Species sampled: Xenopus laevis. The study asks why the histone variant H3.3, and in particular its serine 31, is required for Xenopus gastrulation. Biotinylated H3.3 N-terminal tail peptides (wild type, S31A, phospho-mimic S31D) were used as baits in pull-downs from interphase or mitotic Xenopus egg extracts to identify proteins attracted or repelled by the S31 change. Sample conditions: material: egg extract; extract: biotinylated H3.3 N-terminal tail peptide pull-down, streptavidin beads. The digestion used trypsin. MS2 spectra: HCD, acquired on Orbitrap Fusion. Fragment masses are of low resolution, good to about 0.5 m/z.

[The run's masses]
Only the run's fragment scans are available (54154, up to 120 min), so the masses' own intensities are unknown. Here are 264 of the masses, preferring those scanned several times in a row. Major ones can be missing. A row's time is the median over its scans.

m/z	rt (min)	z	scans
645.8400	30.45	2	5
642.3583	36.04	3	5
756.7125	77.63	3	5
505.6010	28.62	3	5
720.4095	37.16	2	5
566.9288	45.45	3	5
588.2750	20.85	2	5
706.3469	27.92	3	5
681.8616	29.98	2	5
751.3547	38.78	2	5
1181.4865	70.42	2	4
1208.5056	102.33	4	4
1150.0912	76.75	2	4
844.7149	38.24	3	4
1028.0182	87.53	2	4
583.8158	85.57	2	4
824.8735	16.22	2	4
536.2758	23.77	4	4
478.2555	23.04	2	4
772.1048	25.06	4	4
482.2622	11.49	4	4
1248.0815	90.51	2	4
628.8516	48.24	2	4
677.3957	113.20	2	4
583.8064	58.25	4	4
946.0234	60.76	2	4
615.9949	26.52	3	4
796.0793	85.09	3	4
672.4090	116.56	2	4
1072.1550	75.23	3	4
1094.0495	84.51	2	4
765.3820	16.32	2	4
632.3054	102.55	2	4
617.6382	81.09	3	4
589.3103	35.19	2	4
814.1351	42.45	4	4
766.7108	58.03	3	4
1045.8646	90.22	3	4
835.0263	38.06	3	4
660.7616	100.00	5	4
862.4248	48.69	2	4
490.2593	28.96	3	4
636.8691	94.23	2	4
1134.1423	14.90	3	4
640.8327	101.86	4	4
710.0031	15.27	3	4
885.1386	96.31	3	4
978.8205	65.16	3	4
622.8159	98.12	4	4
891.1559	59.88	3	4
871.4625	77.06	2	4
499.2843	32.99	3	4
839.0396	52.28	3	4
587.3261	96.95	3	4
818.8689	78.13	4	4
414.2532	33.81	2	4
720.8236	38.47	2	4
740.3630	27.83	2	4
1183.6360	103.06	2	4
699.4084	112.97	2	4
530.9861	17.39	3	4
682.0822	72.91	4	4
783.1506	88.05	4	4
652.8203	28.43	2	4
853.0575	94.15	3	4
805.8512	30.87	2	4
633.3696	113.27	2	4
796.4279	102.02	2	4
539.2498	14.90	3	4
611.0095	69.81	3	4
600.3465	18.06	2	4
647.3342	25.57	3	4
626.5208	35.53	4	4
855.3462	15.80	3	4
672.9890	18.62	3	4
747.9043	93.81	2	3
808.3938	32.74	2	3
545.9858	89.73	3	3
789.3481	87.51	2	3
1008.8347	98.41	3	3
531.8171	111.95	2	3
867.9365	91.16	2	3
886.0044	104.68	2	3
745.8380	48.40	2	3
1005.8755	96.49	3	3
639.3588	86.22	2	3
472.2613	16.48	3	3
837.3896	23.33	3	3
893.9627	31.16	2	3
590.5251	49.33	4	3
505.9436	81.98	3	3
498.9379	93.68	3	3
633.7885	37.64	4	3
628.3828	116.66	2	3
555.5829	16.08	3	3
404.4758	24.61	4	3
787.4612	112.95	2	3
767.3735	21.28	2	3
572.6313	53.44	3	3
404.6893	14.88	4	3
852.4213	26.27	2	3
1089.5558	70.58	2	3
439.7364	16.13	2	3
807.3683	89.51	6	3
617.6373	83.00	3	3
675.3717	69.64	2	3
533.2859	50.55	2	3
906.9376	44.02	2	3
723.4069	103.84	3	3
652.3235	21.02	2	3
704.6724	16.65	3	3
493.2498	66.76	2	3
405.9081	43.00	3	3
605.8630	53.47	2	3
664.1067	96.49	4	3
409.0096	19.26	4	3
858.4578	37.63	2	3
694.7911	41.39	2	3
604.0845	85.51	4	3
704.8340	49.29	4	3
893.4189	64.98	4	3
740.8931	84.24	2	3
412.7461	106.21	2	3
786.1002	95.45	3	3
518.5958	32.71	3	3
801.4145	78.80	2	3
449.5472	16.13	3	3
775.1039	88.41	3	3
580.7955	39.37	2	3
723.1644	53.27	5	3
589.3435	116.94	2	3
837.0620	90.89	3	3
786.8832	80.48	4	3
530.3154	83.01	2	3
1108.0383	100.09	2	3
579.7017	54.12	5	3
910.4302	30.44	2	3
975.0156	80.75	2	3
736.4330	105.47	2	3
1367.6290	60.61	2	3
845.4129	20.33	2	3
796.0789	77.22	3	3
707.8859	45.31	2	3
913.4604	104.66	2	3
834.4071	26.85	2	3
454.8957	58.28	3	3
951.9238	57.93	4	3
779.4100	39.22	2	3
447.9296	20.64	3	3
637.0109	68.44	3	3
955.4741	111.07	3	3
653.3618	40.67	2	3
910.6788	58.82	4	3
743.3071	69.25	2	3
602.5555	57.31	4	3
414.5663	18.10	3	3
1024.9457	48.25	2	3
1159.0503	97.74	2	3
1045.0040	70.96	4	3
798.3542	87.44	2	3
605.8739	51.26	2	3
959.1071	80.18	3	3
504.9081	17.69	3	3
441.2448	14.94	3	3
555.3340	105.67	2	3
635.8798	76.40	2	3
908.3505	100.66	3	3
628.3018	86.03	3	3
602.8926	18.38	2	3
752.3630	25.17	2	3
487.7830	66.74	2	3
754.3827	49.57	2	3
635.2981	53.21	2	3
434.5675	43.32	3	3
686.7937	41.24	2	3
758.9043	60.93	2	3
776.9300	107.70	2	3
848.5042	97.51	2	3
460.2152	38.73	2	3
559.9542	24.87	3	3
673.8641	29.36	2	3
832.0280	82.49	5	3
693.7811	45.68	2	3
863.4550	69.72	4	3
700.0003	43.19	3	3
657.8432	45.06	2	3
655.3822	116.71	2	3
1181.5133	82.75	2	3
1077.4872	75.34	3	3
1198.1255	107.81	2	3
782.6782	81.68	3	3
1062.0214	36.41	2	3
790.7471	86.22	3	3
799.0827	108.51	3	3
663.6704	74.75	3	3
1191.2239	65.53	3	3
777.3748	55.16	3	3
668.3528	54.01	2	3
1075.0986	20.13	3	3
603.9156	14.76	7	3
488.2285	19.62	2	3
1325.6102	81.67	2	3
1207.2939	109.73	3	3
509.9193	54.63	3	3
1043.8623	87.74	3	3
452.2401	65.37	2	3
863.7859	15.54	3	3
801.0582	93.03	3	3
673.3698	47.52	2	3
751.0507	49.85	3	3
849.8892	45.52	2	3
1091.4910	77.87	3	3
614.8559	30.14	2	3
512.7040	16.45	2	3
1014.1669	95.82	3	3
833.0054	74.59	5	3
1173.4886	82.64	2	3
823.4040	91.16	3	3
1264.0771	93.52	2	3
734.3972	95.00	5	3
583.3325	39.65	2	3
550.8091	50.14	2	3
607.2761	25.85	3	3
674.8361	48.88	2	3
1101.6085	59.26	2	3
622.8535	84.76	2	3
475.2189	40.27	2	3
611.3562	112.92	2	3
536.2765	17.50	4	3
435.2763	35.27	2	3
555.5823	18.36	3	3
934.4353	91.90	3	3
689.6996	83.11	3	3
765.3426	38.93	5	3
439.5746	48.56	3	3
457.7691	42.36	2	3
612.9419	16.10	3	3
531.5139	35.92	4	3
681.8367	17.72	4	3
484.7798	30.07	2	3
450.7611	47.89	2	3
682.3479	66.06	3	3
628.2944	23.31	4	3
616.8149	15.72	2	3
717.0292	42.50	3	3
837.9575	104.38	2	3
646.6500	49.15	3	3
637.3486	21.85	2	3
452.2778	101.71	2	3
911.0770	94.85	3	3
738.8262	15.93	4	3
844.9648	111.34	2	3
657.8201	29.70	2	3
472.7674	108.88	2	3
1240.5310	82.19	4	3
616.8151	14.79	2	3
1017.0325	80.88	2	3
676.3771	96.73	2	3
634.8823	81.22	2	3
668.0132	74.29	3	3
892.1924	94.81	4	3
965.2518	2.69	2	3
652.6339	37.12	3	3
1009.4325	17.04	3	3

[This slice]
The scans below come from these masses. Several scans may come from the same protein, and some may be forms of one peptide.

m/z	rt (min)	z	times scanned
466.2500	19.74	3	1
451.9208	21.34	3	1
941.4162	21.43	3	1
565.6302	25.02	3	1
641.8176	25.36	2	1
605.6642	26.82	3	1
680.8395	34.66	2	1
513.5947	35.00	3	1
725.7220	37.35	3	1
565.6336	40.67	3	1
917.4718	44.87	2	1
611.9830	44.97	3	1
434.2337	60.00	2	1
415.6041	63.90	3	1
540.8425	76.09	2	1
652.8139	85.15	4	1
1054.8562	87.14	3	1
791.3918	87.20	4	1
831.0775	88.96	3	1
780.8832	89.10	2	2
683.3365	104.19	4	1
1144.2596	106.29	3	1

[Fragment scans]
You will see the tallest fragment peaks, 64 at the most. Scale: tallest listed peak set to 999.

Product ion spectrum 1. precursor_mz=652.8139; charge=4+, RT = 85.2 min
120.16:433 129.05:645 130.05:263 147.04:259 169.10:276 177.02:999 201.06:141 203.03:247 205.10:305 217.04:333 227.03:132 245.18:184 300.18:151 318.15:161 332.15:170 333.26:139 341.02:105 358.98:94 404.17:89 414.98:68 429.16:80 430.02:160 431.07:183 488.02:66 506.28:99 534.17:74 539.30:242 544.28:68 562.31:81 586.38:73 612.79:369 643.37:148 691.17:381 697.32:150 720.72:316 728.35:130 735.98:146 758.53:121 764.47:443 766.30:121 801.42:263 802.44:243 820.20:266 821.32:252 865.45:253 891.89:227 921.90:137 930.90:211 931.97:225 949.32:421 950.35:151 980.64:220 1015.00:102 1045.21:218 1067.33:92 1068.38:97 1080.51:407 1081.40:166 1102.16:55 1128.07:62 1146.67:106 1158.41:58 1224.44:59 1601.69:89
Possible identities:
1) GFIMAEVMKFDDFKEEGTEASVK: 99%
From: Obg-like ATPase 1 (ola1, Q7ZWM6)
Matched peaks: 177.02 = a2; 129.05 = y1-H2O; 764.47 = y20³⁺; 120.16 = immonium F; 949.32 = y9; 1080.51 = y19²⁺; 691.17 = y7; 612.79 = y11²⁺; 720.72 = y19³⁺; 205.10 = b2; 820.20 = y8; 801.42 = y14²⁺; 147.04 = y1; 865.45 = y15²⁺; 539.30 = y10²⁺; 980.64 = y17²⁺; 1045.21 = y18²⁺; 930.90 = y16²⁺; 431.07 = b4-H2O; 318.15 = b3; 950.35 = y9 iso1; 300.18 = b3-H2O; 921.90 = y16-H2O²⁺; 766.30 = b13²⁺; 1601.69 = y14; 404.17 = y4; 1224.44 = y11

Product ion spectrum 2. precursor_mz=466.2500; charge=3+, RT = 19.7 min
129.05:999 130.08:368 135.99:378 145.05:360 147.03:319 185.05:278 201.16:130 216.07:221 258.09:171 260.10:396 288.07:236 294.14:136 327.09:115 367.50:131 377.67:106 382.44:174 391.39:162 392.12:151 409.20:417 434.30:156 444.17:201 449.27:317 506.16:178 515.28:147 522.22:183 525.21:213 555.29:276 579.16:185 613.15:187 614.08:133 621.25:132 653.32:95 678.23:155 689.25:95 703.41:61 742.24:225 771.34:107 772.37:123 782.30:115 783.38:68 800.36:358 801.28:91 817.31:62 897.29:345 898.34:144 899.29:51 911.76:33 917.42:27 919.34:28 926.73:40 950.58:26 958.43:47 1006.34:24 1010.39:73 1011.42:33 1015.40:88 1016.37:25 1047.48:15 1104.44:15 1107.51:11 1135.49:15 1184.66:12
Possible identities:
1) TWVIDEKNHVR: 80%
From: Obg-like ATPase 1 (ola1, Q7ZWM6), if the peptide is right
Matched peaks: 260.10 = a2; 897.29 = y7; 449.27 = y7²⁺; 555.29 = y9²⁺; 288.07 = b2; 525.21 = y4; 506.16 = y8²⁺; 392.12 = y6²⁺; 898.34 = y7 iso1; 327.09 = y5²⁺; 782.30 = y6; 653.32 = y5; 1010.39 = y8; 783.38 = y6 iso1; 1011.42 = y8 iso1

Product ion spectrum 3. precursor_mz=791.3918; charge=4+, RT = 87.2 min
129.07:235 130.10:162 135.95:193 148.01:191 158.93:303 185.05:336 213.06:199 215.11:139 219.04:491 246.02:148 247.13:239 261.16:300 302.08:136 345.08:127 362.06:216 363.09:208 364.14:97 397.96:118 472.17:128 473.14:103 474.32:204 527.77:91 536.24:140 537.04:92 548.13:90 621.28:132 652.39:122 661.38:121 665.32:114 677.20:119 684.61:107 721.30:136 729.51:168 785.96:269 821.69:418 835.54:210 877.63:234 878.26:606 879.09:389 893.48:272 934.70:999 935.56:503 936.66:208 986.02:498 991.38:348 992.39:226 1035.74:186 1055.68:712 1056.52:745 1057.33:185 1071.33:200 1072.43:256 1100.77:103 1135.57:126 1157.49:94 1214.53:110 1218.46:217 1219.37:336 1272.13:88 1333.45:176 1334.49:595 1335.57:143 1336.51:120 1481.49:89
Possible identities:
1) LVSASYDGTAQVWDVLQEEPLSNYRGHK: 90%
From: Gem-associated protein 5-like isoform X1 (LOC108710817, A0A8J1MKQ4)
Matched peaks: 986.02 = y16²⁺; 185.05 = a2; 158.93 = immonium W; 785.96 = y13²⁺; 129.07 = y1-H2O; 835.54 = y14²⁺; 1071.33 = y9; 213.06 = b2; 135.95 = immonium Y; 1035.74 = y17²⁺; 729.51 = y12²⁺; 536.24 = y9²⁺; 621.28 = b6; 665.32 = y11²⁺; 1214.53 = y21²⁺

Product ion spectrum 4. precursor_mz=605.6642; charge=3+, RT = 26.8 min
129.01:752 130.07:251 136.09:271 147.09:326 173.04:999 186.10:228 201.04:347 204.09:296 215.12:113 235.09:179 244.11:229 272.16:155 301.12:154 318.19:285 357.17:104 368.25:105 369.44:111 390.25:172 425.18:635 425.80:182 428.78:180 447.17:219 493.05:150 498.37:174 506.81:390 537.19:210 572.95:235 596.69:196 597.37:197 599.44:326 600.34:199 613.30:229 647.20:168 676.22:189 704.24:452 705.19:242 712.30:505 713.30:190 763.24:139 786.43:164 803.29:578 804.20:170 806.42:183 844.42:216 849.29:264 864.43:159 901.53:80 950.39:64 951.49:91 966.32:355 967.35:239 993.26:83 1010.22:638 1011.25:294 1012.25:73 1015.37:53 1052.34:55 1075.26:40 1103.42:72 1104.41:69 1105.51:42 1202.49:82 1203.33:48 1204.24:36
Possible identities:
1) KGQTVVVHYVGSLENGK: 99%
From: Peptidyl-prolyl cis-trans isomerase FKBP1A (fkbp1a, O42123)
Matched peaks: 129.01 = y1-H2O; 425.18 = b8²⁺; 803.29 = y8; 712.30 = b7; 704.24 = y7; 506.81 = b9²⁺; 966.32 = y9; 147.09 = y1; 204.09 = y2; 318.19 = y3; 136.09 = immonium Y; 849.29 = b8; 705.19 = y7 iso1; 967.35 = y9 iso1; 613.30 = b6; 186.10 = b2; 447.17 = y4; 844.42 = y16²⁺; 713.30 = b7 iso1; 806.42 = b15²⁺ or y15-H2O²⁺; 804.20 = y8 iso1; 647.20 = y6; 301.12 = y3-NH3; 1202.49 = y11; 1103.42 = y10; 1203.33 = y11 iso1

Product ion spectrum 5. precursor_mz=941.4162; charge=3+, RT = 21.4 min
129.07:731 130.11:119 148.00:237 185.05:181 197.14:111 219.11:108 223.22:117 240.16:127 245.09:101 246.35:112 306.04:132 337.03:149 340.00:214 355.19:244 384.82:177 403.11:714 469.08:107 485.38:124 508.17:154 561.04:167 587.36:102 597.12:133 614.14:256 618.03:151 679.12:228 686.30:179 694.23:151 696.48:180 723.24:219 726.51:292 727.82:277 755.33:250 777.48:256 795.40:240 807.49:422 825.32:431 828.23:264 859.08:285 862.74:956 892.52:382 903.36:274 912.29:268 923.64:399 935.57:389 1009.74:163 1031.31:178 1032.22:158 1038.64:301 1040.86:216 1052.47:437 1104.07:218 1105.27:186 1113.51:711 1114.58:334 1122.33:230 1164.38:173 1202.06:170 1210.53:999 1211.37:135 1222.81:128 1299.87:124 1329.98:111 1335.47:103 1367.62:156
Possible identities:
1) [-17.0265]-QIDEKPANENQKTDDEQHTTNPSAE: 99%
From: LOC494706 protein (XB5727280.S, Q4V7J3)
Matched peaks: 1210.53 = b21²⁺; 403.11 = y4; 1113.51 = y10 or y20²⁺; 1052.47 = b18²⁺; 807.49 = b21³⁺; 935.57 = precursor-H2O³⁺; 892.52 = b24³⁺; 148.00 = y1; 1122.33 = b10; 723.24 = y13²⁺; 340.00 = b3; 618.03 = y6; 694.23 = b6; 597.12 = b5; 306.04 = y3; 1299.87 = y23²⁺; 197.14 = a2; 219.11 = y2; 469.08 = b4

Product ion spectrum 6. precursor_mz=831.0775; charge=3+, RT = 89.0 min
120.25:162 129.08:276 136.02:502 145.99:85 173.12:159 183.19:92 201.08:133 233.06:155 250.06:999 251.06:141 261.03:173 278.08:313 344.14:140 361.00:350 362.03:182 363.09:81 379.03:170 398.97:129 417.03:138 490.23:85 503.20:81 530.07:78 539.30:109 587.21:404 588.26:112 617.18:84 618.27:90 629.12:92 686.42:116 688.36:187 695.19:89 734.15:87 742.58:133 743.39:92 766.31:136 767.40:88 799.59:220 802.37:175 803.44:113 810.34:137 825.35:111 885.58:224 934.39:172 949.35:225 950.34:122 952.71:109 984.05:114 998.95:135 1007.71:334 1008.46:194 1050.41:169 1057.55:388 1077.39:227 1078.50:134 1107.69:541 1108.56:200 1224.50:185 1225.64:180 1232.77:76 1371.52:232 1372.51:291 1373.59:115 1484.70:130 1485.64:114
Possible identities:
1) NYTVEDGDIIFFKFNTPQQSK: 99%
From: Obg-like ATPase 1 (ola1, Q7ZWM6)
Matched peaks: 250.06 = a2; 1107.69 = y19²⁺; 136.02 = immonium Y; 587.21 = y5; 361.00 = b3-H2O; 1007.71 = y17²⁺; 278.08 = b2; 129.08 = y1-H2O; 1371.52 = y11; 1077.39 = y9; 949.35 = y8; 885.58 = y15²⁺; 799.59 = y13²⁺; 688.36 = y6; 1224.50 = y10; 1225.64 = y10 iso1; 802.37 = y7; 261.03 = b2-NH3; 379.03 = b3; 344.14 = y3-H2O; 1078.50 = y9 iso1; 1484.70 = y12; 950.34 = y8 iso1; 686.42 = y11²⁺; 1485.64 = y12 iso1; 803.44 = y7 iso1; 588.26 = y5 iso1; 825.35 = precursor-H2O³⁺; 952.71 = b16²⁺; 539.30 = y9²⁺; 629.12 = y16³⁺; 490.23 = y4; 530.07 = y9-H2O²⁺

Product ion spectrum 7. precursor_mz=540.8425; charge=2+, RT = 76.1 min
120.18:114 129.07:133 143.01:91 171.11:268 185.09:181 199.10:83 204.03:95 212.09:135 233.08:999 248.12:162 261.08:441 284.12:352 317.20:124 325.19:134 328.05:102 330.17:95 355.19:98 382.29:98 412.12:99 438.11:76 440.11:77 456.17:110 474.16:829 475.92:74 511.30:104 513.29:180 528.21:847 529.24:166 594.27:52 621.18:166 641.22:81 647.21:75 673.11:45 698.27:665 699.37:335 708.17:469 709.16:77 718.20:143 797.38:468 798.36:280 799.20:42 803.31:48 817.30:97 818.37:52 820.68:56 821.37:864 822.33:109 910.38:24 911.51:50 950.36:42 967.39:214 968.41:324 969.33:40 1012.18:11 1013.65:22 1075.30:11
Possible identities:
1) IGIVGLPNIGK: 99%
From: Obg-like ATPase 1 (ola1, Q7ZWM6)
Matched peaks: 528.21 = y5; 698.27 = y7; 797.38 = y8; 284.12 = b3; 699.37 = y7 iso1; 798.36 = y8 iso1; 171.11 = b2; 967.39 = y10; 529.24 = y5 iso1; 129.07 = y1-H2O; 317.20 = y3; 456.17 = y9²⁺; 511.30 = y5-NH3; 355.19 = a4; 204.03 = y2; 143.01 = a2; 641.22 = y6; 440.11 = b5; 950.36 = y10-NH3; 910.38 = y9

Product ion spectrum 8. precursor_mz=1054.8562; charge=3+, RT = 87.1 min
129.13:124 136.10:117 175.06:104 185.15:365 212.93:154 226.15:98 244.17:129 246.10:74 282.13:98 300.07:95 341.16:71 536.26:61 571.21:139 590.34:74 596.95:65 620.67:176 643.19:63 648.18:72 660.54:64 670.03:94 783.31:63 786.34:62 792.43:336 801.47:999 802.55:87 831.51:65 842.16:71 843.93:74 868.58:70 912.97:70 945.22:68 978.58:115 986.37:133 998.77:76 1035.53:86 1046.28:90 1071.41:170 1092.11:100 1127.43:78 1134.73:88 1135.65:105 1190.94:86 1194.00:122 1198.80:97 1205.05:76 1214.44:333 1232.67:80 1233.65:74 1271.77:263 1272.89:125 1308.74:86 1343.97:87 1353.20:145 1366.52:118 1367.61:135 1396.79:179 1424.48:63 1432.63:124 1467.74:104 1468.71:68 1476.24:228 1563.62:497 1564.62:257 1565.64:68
Same neutral mass as scan 3, in a different charge state and at about the same time. Shared peaks include scan 3's b2, y9, y9²⁺, y16²⁺, y17²⁺ and y21²⁺.
Possible identities:
1) LVSASYDGTAQVWDVLQEEPLSNYRGHK: 90%
From: Gem-associated protein 5-like isoform X1 (LOC108710817, A0A8J1MKQ4)
Matched peaks: 185.15 = a2; 1214.44 = y21²⁺; 1271.77 = y22²⁺; 1396.79 = y24²⁺; 1071.41 = y9; 212.93 = b2; 1353.20 = y23²⁺; 986.37 = y16²⁺; 129.13 = y1-H2O; 1432.63 = y25²⁺; 136.10 = immonium Y; 282.13 = b3-H2O; 300.07 = b3; 1035.53 = y17²⁺; 1205.05 = y21-H2O²⁺; 341.16 = y3; 596.95 = b12²⁺; 660.54 = y5; 643.19 = y5-NH3; 536.26 = y9²⁺

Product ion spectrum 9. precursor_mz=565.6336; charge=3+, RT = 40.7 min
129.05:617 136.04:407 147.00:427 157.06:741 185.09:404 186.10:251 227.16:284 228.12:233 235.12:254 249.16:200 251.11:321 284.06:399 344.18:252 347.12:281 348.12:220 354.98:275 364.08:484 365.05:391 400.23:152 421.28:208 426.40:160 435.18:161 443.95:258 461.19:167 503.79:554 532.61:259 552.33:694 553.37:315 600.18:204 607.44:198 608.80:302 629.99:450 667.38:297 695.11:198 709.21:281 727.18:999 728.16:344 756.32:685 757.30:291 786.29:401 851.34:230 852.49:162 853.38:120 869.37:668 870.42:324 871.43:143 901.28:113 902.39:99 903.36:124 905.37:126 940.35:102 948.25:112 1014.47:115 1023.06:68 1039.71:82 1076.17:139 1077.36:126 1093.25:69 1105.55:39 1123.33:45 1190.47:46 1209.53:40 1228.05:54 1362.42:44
Possible identities:
1) ALALLHSYVPGSSDHK: 99%
From: Gem-associated protein 5-like isoform X1 (LOC108710817, A0A8J1MKQ4)
Matched peaks: 727.18 = y7; 157.06 = a2; 756.32 = y14²⁺; 869.37 = b8; 364.08 = y7²⁺; 629.99 = y6; 147.00 = y1; 136.04 = immonium Y; 185.09 = b2; 284.06 = y2; 728.16 = y7 iso1; 870.42 = b8 iso1; 709.21 = y7-H2O; 851.34 = b8-H2O; 607.44 = y11²⁺; 852.49 = b8-H2O iso1; 435.18 = b8²⁺; 426.40 = b8-H2O²⁺; 1209.53 = b12

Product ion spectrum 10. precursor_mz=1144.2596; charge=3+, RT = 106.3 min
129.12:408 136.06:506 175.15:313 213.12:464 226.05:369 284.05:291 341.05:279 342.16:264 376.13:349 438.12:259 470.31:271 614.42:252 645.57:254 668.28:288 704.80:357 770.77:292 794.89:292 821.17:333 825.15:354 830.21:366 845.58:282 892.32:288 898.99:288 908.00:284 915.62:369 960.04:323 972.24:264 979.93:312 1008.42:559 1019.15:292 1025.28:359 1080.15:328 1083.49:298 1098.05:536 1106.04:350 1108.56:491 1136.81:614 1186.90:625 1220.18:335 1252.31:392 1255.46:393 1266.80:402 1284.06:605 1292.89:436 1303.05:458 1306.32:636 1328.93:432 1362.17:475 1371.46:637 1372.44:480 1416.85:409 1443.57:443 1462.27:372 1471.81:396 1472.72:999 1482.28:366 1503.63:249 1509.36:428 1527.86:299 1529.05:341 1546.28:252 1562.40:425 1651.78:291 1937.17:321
Possible identities:
1) VLYLGAASGTTVSHVSDIVGPEGLVYAVEFSHR: 90%
From: rRNA 2'-O-methyltransferase fibrillarin (fbl.L, A0A8J0T448)
Matched peaks: 1008.42 = y8; 136.06 = immonium Y; 213.12 = b2; 1443.57 = y28²⁺ or b29²⁺; 1328.93 = y25²⁺; 1471.81 = y29²⁺; 830.21 = b17²⁺; 1106.04 = y20²⁺ or b23²⁺; 376.13 = b3; 175.15 = y1; 1019.15 = y30³⁺; 845.58 = y7; 1503.63 = y13

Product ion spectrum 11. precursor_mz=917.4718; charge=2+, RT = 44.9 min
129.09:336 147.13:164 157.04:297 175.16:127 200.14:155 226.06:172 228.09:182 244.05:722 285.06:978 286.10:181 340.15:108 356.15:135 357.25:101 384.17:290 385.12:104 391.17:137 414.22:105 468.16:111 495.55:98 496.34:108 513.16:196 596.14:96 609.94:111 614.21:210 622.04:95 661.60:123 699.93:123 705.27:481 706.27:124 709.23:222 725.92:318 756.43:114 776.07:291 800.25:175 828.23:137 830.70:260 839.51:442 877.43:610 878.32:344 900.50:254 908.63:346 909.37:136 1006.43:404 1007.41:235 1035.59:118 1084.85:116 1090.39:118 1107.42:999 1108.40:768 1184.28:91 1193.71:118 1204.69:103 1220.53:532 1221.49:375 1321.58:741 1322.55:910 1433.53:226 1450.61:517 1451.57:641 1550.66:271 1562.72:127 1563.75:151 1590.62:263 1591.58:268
Possible identities:
1) GVQVETITEGDGRTFPK: 99%
From: Peptidyl-prolyl cis-trans isomerase FKBP1A (fkbp1a, O42123)
Matched peaks: 1107.42 = y10; 285.06 = b3; 1108.40 = y10 iso1; 1321.58 = y12; 244.05 = y2; 877.43 = y8; 1220.53 = y11; 1450.61 = y13; 705.27 = y6; 839.51 = y15²⁺; 1006.43 = y9; 1221.49 = y11 iso1; 908.63 = precursor-H2O²⁺; 878.32 = y8 iso1; 129.09 = a2; 725.92 = y13²⁺; 157.04 = b2; 384.17 = b4; 1591.58 = b15 iso1; 1590.62 = b15; 1007.41 = y9 iso1; 1433.53 = y13-NH3; 709.23 = b7-H2O; 614.21 = b6; 513.16 = b5; 226.06 = y2-H2O; 147.13 = y1; 391.17 = y3; 828.23 = b8; 356.15 = a4; 1562.72 = a15; 706.27 = y6 iso1; 1090.39 = y10-NH3; 385.12 = b4 iso1; 596.14 = b6-H2O

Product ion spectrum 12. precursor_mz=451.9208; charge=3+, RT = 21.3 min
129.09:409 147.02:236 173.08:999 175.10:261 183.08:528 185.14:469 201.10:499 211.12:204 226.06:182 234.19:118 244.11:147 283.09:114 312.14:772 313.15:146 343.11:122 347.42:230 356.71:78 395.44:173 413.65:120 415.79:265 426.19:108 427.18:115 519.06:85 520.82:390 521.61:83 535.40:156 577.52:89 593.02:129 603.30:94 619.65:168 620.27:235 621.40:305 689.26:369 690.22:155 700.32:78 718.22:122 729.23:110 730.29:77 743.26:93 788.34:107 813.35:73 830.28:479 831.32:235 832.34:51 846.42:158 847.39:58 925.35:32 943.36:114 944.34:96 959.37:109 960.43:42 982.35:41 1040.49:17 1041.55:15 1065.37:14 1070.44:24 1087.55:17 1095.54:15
Possible identities:
1) SLLPISTSKDHR: 99%
From: Gem-associated protein 5-like isoform X1 (LOC108710817, A0A8J1MKQ4)
Matched peaks: 173.08 = a2; 312.14 = y2; 183.08 = b2-H2O; 201.10 = b2; 830.28 = y7; 520.82 = y9²⁺; 415.79 = y7²⁺; 175.10 = y1; 831.32 = y7 iso1; 427.18 = y3; 943.36 = y8; 743.26 = y6; 577.52 = y10²⁺; 356.71 = b7²⁺; 813.35 = y7-NH3; 925.35 = y8-H2O; 1040.49 = y9

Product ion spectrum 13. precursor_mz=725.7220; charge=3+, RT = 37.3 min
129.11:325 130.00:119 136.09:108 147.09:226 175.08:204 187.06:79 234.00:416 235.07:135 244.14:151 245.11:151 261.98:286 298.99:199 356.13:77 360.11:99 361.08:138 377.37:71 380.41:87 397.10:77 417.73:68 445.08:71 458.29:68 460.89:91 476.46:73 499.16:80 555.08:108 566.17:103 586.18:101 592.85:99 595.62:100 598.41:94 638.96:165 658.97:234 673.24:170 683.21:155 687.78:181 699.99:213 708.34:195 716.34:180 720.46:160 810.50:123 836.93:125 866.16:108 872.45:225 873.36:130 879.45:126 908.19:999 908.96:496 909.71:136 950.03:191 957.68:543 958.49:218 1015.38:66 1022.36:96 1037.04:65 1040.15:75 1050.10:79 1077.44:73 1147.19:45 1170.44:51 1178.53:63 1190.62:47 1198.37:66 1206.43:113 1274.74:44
Possible identities:
1) NFVAAQEALRQHHSLLGQR: 99%
From: Gem-associated protein 5-like isoform X1 (LOC108710817, A0A8J1MKQ4)
Matched peaks: 908.19 = y16²⁺; 957.68 = y17²⁺; 234.00 = a2; 261.98 = b2; 872.45 = y15²⁺; 175.08 = y1; 708.34 = y12²⁺; 687.78 = y18³⁺; 673.24 = y6; 638.96 = y17³⁺; 683.21 = b12²⁺; 244.14 = b2-H2O; 361.08 = b3; 836.93 = y14²⁺; 810.50 = y7; 586.18 = y5; 360.11 = y3

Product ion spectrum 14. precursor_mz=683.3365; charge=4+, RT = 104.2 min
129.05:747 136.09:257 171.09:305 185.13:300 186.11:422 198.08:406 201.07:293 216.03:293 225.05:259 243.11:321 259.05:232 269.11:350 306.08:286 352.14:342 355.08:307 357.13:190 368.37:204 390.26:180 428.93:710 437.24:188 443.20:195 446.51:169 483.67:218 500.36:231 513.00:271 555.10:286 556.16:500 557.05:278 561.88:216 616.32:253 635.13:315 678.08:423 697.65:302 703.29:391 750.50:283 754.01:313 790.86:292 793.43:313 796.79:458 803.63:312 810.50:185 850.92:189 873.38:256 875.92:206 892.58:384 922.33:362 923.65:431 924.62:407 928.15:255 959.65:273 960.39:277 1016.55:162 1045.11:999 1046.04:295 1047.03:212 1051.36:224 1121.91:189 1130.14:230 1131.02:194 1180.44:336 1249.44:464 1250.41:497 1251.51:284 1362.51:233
Possible identities:
1) GASAGQGLGNAFLSHISACDGIFHLMR: 99%
From: Obg-like ATPase 1 (ola1, Q7ZWM6)
Matched peaks: 1045.11 = y19²⁺; 129.05 = b2; 556.16 = y4; 1249.44 = y11; 923.65 = y16²⁺; 678.08 = y18³⁺; 198.08 = b3-H2O; 703.29 = y5; 269.11 = b4-H2O; 352.14 = y5²⁺; 754.01 = y21³⁺; 216.03 = b3; 306.08 = y2; 750.50 = y13²⁺; 959.65 = y17²⁺; 873.38 = y7; 616.32 = b14²⁺ or y16³⁺; 1362.51 = y12; 259.05 = a4; 1130.14 = y21²⁺; 437.24 = y7²⁺; 1016.55 = y18²⁺

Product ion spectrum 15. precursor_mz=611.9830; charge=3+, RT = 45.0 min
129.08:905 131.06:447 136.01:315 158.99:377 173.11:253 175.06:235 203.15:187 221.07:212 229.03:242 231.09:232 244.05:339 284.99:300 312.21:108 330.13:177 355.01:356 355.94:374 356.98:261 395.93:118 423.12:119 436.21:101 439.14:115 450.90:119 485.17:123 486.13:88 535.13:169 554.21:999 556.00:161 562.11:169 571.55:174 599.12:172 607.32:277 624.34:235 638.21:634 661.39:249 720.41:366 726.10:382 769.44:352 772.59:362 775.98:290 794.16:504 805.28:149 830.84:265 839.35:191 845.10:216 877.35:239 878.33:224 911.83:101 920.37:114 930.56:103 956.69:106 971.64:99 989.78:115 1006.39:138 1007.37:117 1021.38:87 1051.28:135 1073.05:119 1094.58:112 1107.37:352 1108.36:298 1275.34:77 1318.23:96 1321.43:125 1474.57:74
The same neutral mass as scan 11, at another charge and at about the same time. Recurring here: scan 11's b3, y2, y8, y9, y10, y12, y13²⁺ and y15²⁺.
Possible identities:
1) GVQVETITEGDGRTFPK: 99%
From: Peptidyl-prolyl cis-trans isomerase FKBP1A (fkbp1a, O42123)
Matched peaks: 554.21 = y10²⁺; 129.08 = a2 or y1-H2O; 726.10 = y13²⁺; 1107.37 = y10; 244.05 = y2; 284.99 = b3; 1108.36 = y10 iso1; 661.39 = y12²⁺; 877.35 = y8; 839.35 = y15²⁺; 1006.39 = y9; 1321.43 = y12; 485.17 = a5; 439.14 = y8²⁺

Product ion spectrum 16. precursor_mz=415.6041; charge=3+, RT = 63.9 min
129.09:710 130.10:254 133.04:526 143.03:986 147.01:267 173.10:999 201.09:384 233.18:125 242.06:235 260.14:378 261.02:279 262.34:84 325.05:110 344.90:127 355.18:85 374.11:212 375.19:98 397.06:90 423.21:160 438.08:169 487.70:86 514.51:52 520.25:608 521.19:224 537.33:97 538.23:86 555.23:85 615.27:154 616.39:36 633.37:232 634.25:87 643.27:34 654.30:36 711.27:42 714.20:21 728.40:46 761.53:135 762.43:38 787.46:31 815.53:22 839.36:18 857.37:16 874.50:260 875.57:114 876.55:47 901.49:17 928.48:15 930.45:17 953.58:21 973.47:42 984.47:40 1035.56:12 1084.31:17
Possible identities:
1) AVTVLKLPYLK: 99%
From: Gem-associated protein 5-like isoform X1 (LOC108710817, A0A8J1MKQ4)
Matched peaks: 143.03 = a2; 129.09 = y1-H2O; 520.25 = y4; 260.14 = y2; 147.01 = y1; 874.50 = y7; 633.37 = y5; 521.19 = y4 iso1; 438.08 = y7²⁺; 423.21 = y3; 761.53 = y6; 875.57 = y7 iso1; 634.25 = y5 iso1; 487.70 = y8²⁺; 973.47 = y8; 762.43 = y6 iso1

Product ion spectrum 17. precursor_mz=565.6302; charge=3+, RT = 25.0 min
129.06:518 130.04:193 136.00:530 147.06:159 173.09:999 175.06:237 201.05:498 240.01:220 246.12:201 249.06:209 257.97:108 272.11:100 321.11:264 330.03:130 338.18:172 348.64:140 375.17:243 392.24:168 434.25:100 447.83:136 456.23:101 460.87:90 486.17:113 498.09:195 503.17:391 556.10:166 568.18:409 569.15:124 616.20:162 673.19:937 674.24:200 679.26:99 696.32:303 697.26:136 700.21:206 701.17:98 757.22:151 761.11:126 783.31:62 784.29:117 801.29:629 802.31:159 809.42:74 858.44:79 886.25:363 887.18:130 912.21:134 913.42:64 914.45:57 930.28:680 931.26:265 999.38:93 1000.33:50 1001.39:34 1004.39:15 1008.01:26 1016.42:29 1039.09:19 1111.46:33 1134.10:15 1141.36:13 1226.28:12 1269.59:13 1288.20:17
Possible identities:
1) RISVEDGEIKTEYR: 99%
From: rRNA 2'-O-methyltransferase fibrillarin (fbl.L, A0A8J0T448)
Matched peaks: 136.00 = immonium Y; 129.06 = a1; 568.18 = y4; 886.25 = b8; 696.32 = y5; 321.11 = y2-NH3; 175.06 = y1; 700.21 = b6; 498.09 = y8²⁺; 338.18 = y2; 757.22 = b7; 348.64 = y5²⁺; 697.26 = y5 iso1; 887.18 = b8 iso1; 761.11 = b13²⁺ or y13-H2O²⁺; 569.15 = y4 iso1; 456.23 = b4; 679.26 = b12²⁺ or y5-NH3; 701.17 = b6 iso1; 999.38 = b9; 460.87 = y7-H2O²⁺; 809.42 = y6; 1000.33 = b9 iso1

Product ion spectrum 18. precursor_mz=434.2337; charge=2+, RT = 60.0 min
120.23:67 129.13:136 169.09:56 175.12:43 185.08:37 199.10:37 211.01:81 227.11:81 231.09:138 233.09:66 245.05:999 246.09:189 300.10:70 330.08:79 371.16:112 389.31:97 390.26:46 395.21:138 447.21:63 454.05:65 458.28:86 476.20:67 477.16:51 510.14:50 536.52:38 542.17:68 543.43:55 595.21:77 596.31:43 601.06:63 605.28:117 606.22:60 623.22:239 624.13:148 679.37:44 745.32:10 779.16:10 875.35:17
Possible identities:
1) KFLSFPE: 70%
From: Gem-associated protein 5-like isoform X1 (LOC108710817, A0A8J1MKQ4), if the peptide is right
Matched peaks: 245.05 = y2; 623.22 = b5; 605.28 = b5-H2O; 371.16 = b3-H2O; 389.31 = b3; 458.28 = b4-H2O; 227.11 = y2-H2O; 595.21 = a5; 476.20 = b4

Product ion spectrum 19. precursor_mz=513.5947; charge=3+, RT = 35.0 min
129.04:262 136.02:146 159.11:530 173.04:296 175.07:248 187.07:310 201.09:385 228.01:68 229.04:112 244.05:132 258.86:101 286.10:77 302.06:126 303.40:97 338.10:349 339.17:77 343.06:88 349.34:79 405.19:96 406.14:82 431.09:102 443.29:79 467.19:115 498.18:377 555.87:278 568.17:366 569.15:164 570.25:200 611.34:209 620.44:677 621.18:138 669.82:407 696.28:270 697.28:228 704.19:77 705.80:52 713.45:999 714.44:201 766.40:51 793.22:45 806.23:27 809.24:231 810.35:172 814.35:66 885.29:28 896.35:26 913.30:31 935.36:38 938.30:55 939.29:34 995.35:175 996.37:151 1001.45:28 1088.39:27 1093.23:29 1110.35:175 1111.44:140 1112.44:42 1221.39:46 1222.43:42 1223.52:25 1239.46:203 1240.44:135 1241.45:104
Relative to scan 17, the neutral mass is about 156.11 Da lighter. The peaks in common include scan 17's y1, y2, y4, y5, y6 and y8²⁺.
Possible identities:
1) ISVEDGEIKTEYR: 99%
From: rRNA 2'-O-methyltransferase fibrillarin (fbl.L, A0A8J0T448)
Matched peaks: 713.45 = y12²⁺; 620.44 = y10²⁺; 669.82 = y11²⁺; 201.09 = b2; 498.18 = y8²⁺; 568.17 = y4; 338.10 = y2; 173.04 = a2; 555.87 = y9²⁺; 696.28 = y5; 175.07 = y1; 809.24 = y6; 611.34 = y10-H2O²⁺; 1239.46 = y10; 995.35 = y8; 1110.35 = y9; 569.15 = y4 iso1; 136.02 = immonium Y; 1111.44 = y9 iso1; 1240.44 = y10 iso1; 467.19 = y3; 405.19 = y6²⁺; 938.30 = y7; 1221.39 = y10-H2O; 939.29 = y7 iso1

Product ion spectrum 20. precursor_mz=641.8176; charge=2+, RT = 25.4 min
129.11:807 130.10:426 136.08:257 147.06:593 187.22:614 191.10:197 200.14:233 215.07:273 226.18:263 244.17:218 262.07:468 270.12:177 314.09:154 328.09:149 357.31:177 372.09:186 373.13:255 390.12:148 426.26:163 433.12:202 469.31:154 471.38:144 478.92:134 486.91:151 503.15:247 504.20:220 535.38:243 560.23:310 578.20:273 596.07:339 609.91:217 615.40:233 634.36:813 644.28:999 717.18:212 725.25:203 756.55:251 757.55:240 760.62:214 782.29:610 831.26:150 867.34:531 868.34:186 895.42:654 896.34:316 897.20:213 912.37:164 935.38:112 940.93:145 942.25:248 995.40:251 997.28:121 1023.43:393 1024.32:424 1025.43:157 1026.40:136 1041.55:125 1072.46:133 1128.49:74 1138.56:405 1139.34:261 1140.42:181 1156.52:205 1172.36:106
Possible identities: not identified

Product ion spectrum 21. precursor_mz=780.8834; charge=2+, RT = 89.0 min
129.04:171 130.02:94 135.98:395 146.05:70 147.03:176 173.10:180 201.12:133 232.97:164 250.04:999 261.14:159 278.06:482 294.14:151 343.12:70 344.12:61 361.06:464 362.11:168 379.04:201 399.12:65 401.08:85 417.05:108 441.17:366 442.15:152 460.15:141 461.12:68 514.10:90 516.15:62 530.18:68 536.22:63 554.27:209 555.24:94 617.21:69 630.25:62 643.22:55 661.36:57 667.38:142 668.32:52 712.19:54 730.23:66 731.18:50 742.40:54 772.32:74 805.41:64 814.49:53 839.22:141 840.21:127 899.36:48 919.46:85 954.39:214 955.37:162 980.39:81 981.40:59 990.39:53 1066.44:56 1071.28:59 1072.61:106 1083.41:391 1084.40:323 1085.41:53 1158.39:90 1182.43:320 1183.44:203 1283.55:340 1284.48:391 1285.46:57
Compared with scan 6, this peptide measures about 930.46 Da lighter. Recurring here: scan 6's b2 and b3. Shifted by that mass: that scan's y9 to 147.03 (y1 here), y10 to 294.14 (y2 here), y11 to 441.17 (y3 here), y12 to 554.27 (y4 here).
Possible identities:
1) NYTVEDGDIIFFK: 99%
From: Obg-like ATPase 1 (ola1, Q7ZWM6)
Matched peaks: 250.04 = a2; 278.06 = b2; 361.06 = b3-H2O; 135.98 = immonium Y; 1083.41 = y9; 441.17 = y3; 1283.55 = y11; 1084.40 = y9 iso1; 1182.43 = y10; 954.39 = y8; 554.27 = y4; 1183.44 = y10 iso1; 379.04 = b3; 147.03 = y1; 129.04 = y1-H2O; 955.37 = y8 iso1; 261.14 = b2-NH3; 442.15 = y3 iso1; 294.14 = y2; 667.38 = y5; 460.15 = b4-H2O; 555.24 = y4 iso1; 536.22 = y4-H2O; 1066.44 = y9-NH3; 990.39 = b9-NH3; 668.32 = y5 iso1

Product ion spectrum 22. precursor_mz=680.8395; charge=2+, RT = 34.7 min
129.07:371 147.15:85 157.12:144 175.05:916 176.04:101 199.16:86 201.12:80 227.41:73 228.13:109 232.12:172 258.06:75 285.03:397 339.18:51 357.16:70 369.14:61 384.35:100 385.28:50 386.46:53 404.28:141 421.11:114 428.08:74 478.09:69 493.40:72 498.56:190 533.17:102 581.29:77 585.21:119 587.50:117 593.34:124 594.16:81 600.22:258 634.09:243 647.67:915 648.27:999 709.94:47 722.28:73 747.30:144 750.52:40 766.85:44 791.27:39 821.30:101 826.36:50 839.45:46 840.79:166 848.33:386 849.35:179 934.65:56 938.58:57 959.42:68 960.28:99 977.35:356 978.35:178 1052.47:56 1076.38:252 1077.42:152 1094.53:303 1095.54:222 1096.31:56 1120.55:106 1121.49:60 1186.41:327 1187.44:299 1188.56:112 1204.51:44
Relative to scan 15, the neutral mass is about 473.26 Da lighter. Shared peaks include that scan's b3. Moved by the same mass: that scan's y8 to 404.28 (y4 here), y9 to 533.17 (y5 here), y10 to 634.09 (y6 here), y12 to 848.33 (y8 here).
Possible identities:
1) GVQVETITEGDGR: 99%
From: Peptidyl-prolyl cis-trans isomerase FKBP1A (fkbp1a, O42123)
Matched peaks: 175.05 = y1; 285.03 = b3; 848.33 = y8; 129.07 = a2; 977.35 = y9; 1186.41 = b12; 1187.44 = b12 iso1; 1076.38 = y10; 634.09 = y6; 849.35 = y8 iso1; 978.35 = y9 iso1; 232.12 = y2; 1077.42 = y10 iso1; 157.12 = b2; 747.30 = y7; 404.28 = y4; 533.17 = y5; 384.35 = b4; 960.28 = y9-NH3; 959.42 = y9-H2O; 1204.51 = y11

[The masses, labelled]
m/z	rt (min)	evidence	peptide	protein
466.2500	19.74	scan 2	TWVIDEKNHVR (uncertain)	ola1, if the peptide is right
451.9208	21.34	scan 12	SLLPISTSKDHR	Gem-associated protein 5-like isoform X1 (A0A8J1MKQ4)
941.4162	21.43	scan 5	[-17.0265]-QIDEKPANENQKTDDEQHTTNPSAE	LOC494706 protein (Q4V7J3)
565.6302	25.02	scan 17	RISVEDGEIKTEYR	fbl.L
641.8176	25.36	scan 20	unknown	-
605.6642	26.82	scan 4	KGQTVVVHYVGSLENGK	fkbp1a
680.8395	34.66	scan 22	GVQVETITEGDGR	fkbp1a
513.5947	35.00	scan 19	ISVEDGEIKTEYR	fbl.L
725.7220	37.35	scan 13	NFVAAQEALRQHHSLLGQR	Gem-associated protein 5-like isoform X1 (A0A8J1MKQ4)
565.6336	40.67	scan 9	ALALLHSYVPGSSDHK	Gem-associated protein 5-like isoform X1 (A0A8J1MKQ4)
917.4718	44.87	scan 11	GVQVETITEGDGRTFPK	fkbp1a
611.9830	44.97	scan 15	GVQVETITEGDGRTFPK	fkbp1a
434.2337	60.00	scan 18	KFLSFPE (uncertain)	Gem-associated protein 5-like isoform X1 (A0A8J1MKQ4), if the peptide is right
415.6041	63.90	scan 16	AVTVLKLPYLK	Gem-associated protein 5-like isoform X1 (A0A8J1MKQ4)
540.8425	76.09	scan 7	IGIVGLPNIGK	ola1
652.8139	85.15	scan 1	GFIMAEVMKFDDFKEEGTEASVK	ola1
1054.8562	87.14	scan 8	LVSASYDGTAQVWDVLQEEPLSNYRGHK	Gem-associated protein 5-like isoform X1 (A0A8J1MKQ4)
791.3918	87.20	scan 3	LVSASYDGTAQVWDVLQEEPLSNYRGHK	Gem-associated protein 5-like isoform X1 (A0A8J1MKQ4)
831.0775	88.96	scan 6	NYTVEDGDIIFFKFNTPQQSK	ola1
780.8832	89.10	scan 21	NYTVEDGDIIFFK	ola1
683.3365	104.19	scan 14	GASAGQGLGNAFLSHISACDGIFHLMR	ola1
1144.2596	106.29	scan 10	VLYLGAASGTTVSHVSDIVGPEGLVYAVEFSHR	fbl.L

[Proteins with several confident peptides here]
- Scans 1, 6, 7, 14 and 21: 5 peptides of Obg-like ATPase 1 (ola1, Q7ZWM6). These scans cover residues 25-35, 99-125, 341-363 and 374-394 of its 396 residues. Scan 2 may belong here too.
- Scans 3, 8, 9, 12, 13 and 16: 5 peptides of Gem-associated protein 5-like isoform X1 (LOC108710817, A0A8J1MKQ4). These scans cover residues 272-282, 665-692, 851-862, 1104-1122 and 1468-1483 of its 1494 residues. Scan 18 may belong here too.
- Scans 4, 11, 15 and 22: 3 peptides of Peptidyl-prolyl cis-trans isomerase FKBP1A (fkbp1a, O42123). These scans cover residues 2-35 of its 108 residues.
- Scans 10, 17 and 19: 3 peptides of rRNA 2'-O-methyltransferase fibrillarin (fbl.L, A0A8J0T448). These scans cover residues 131-144 and 172-204 of its 330 residues.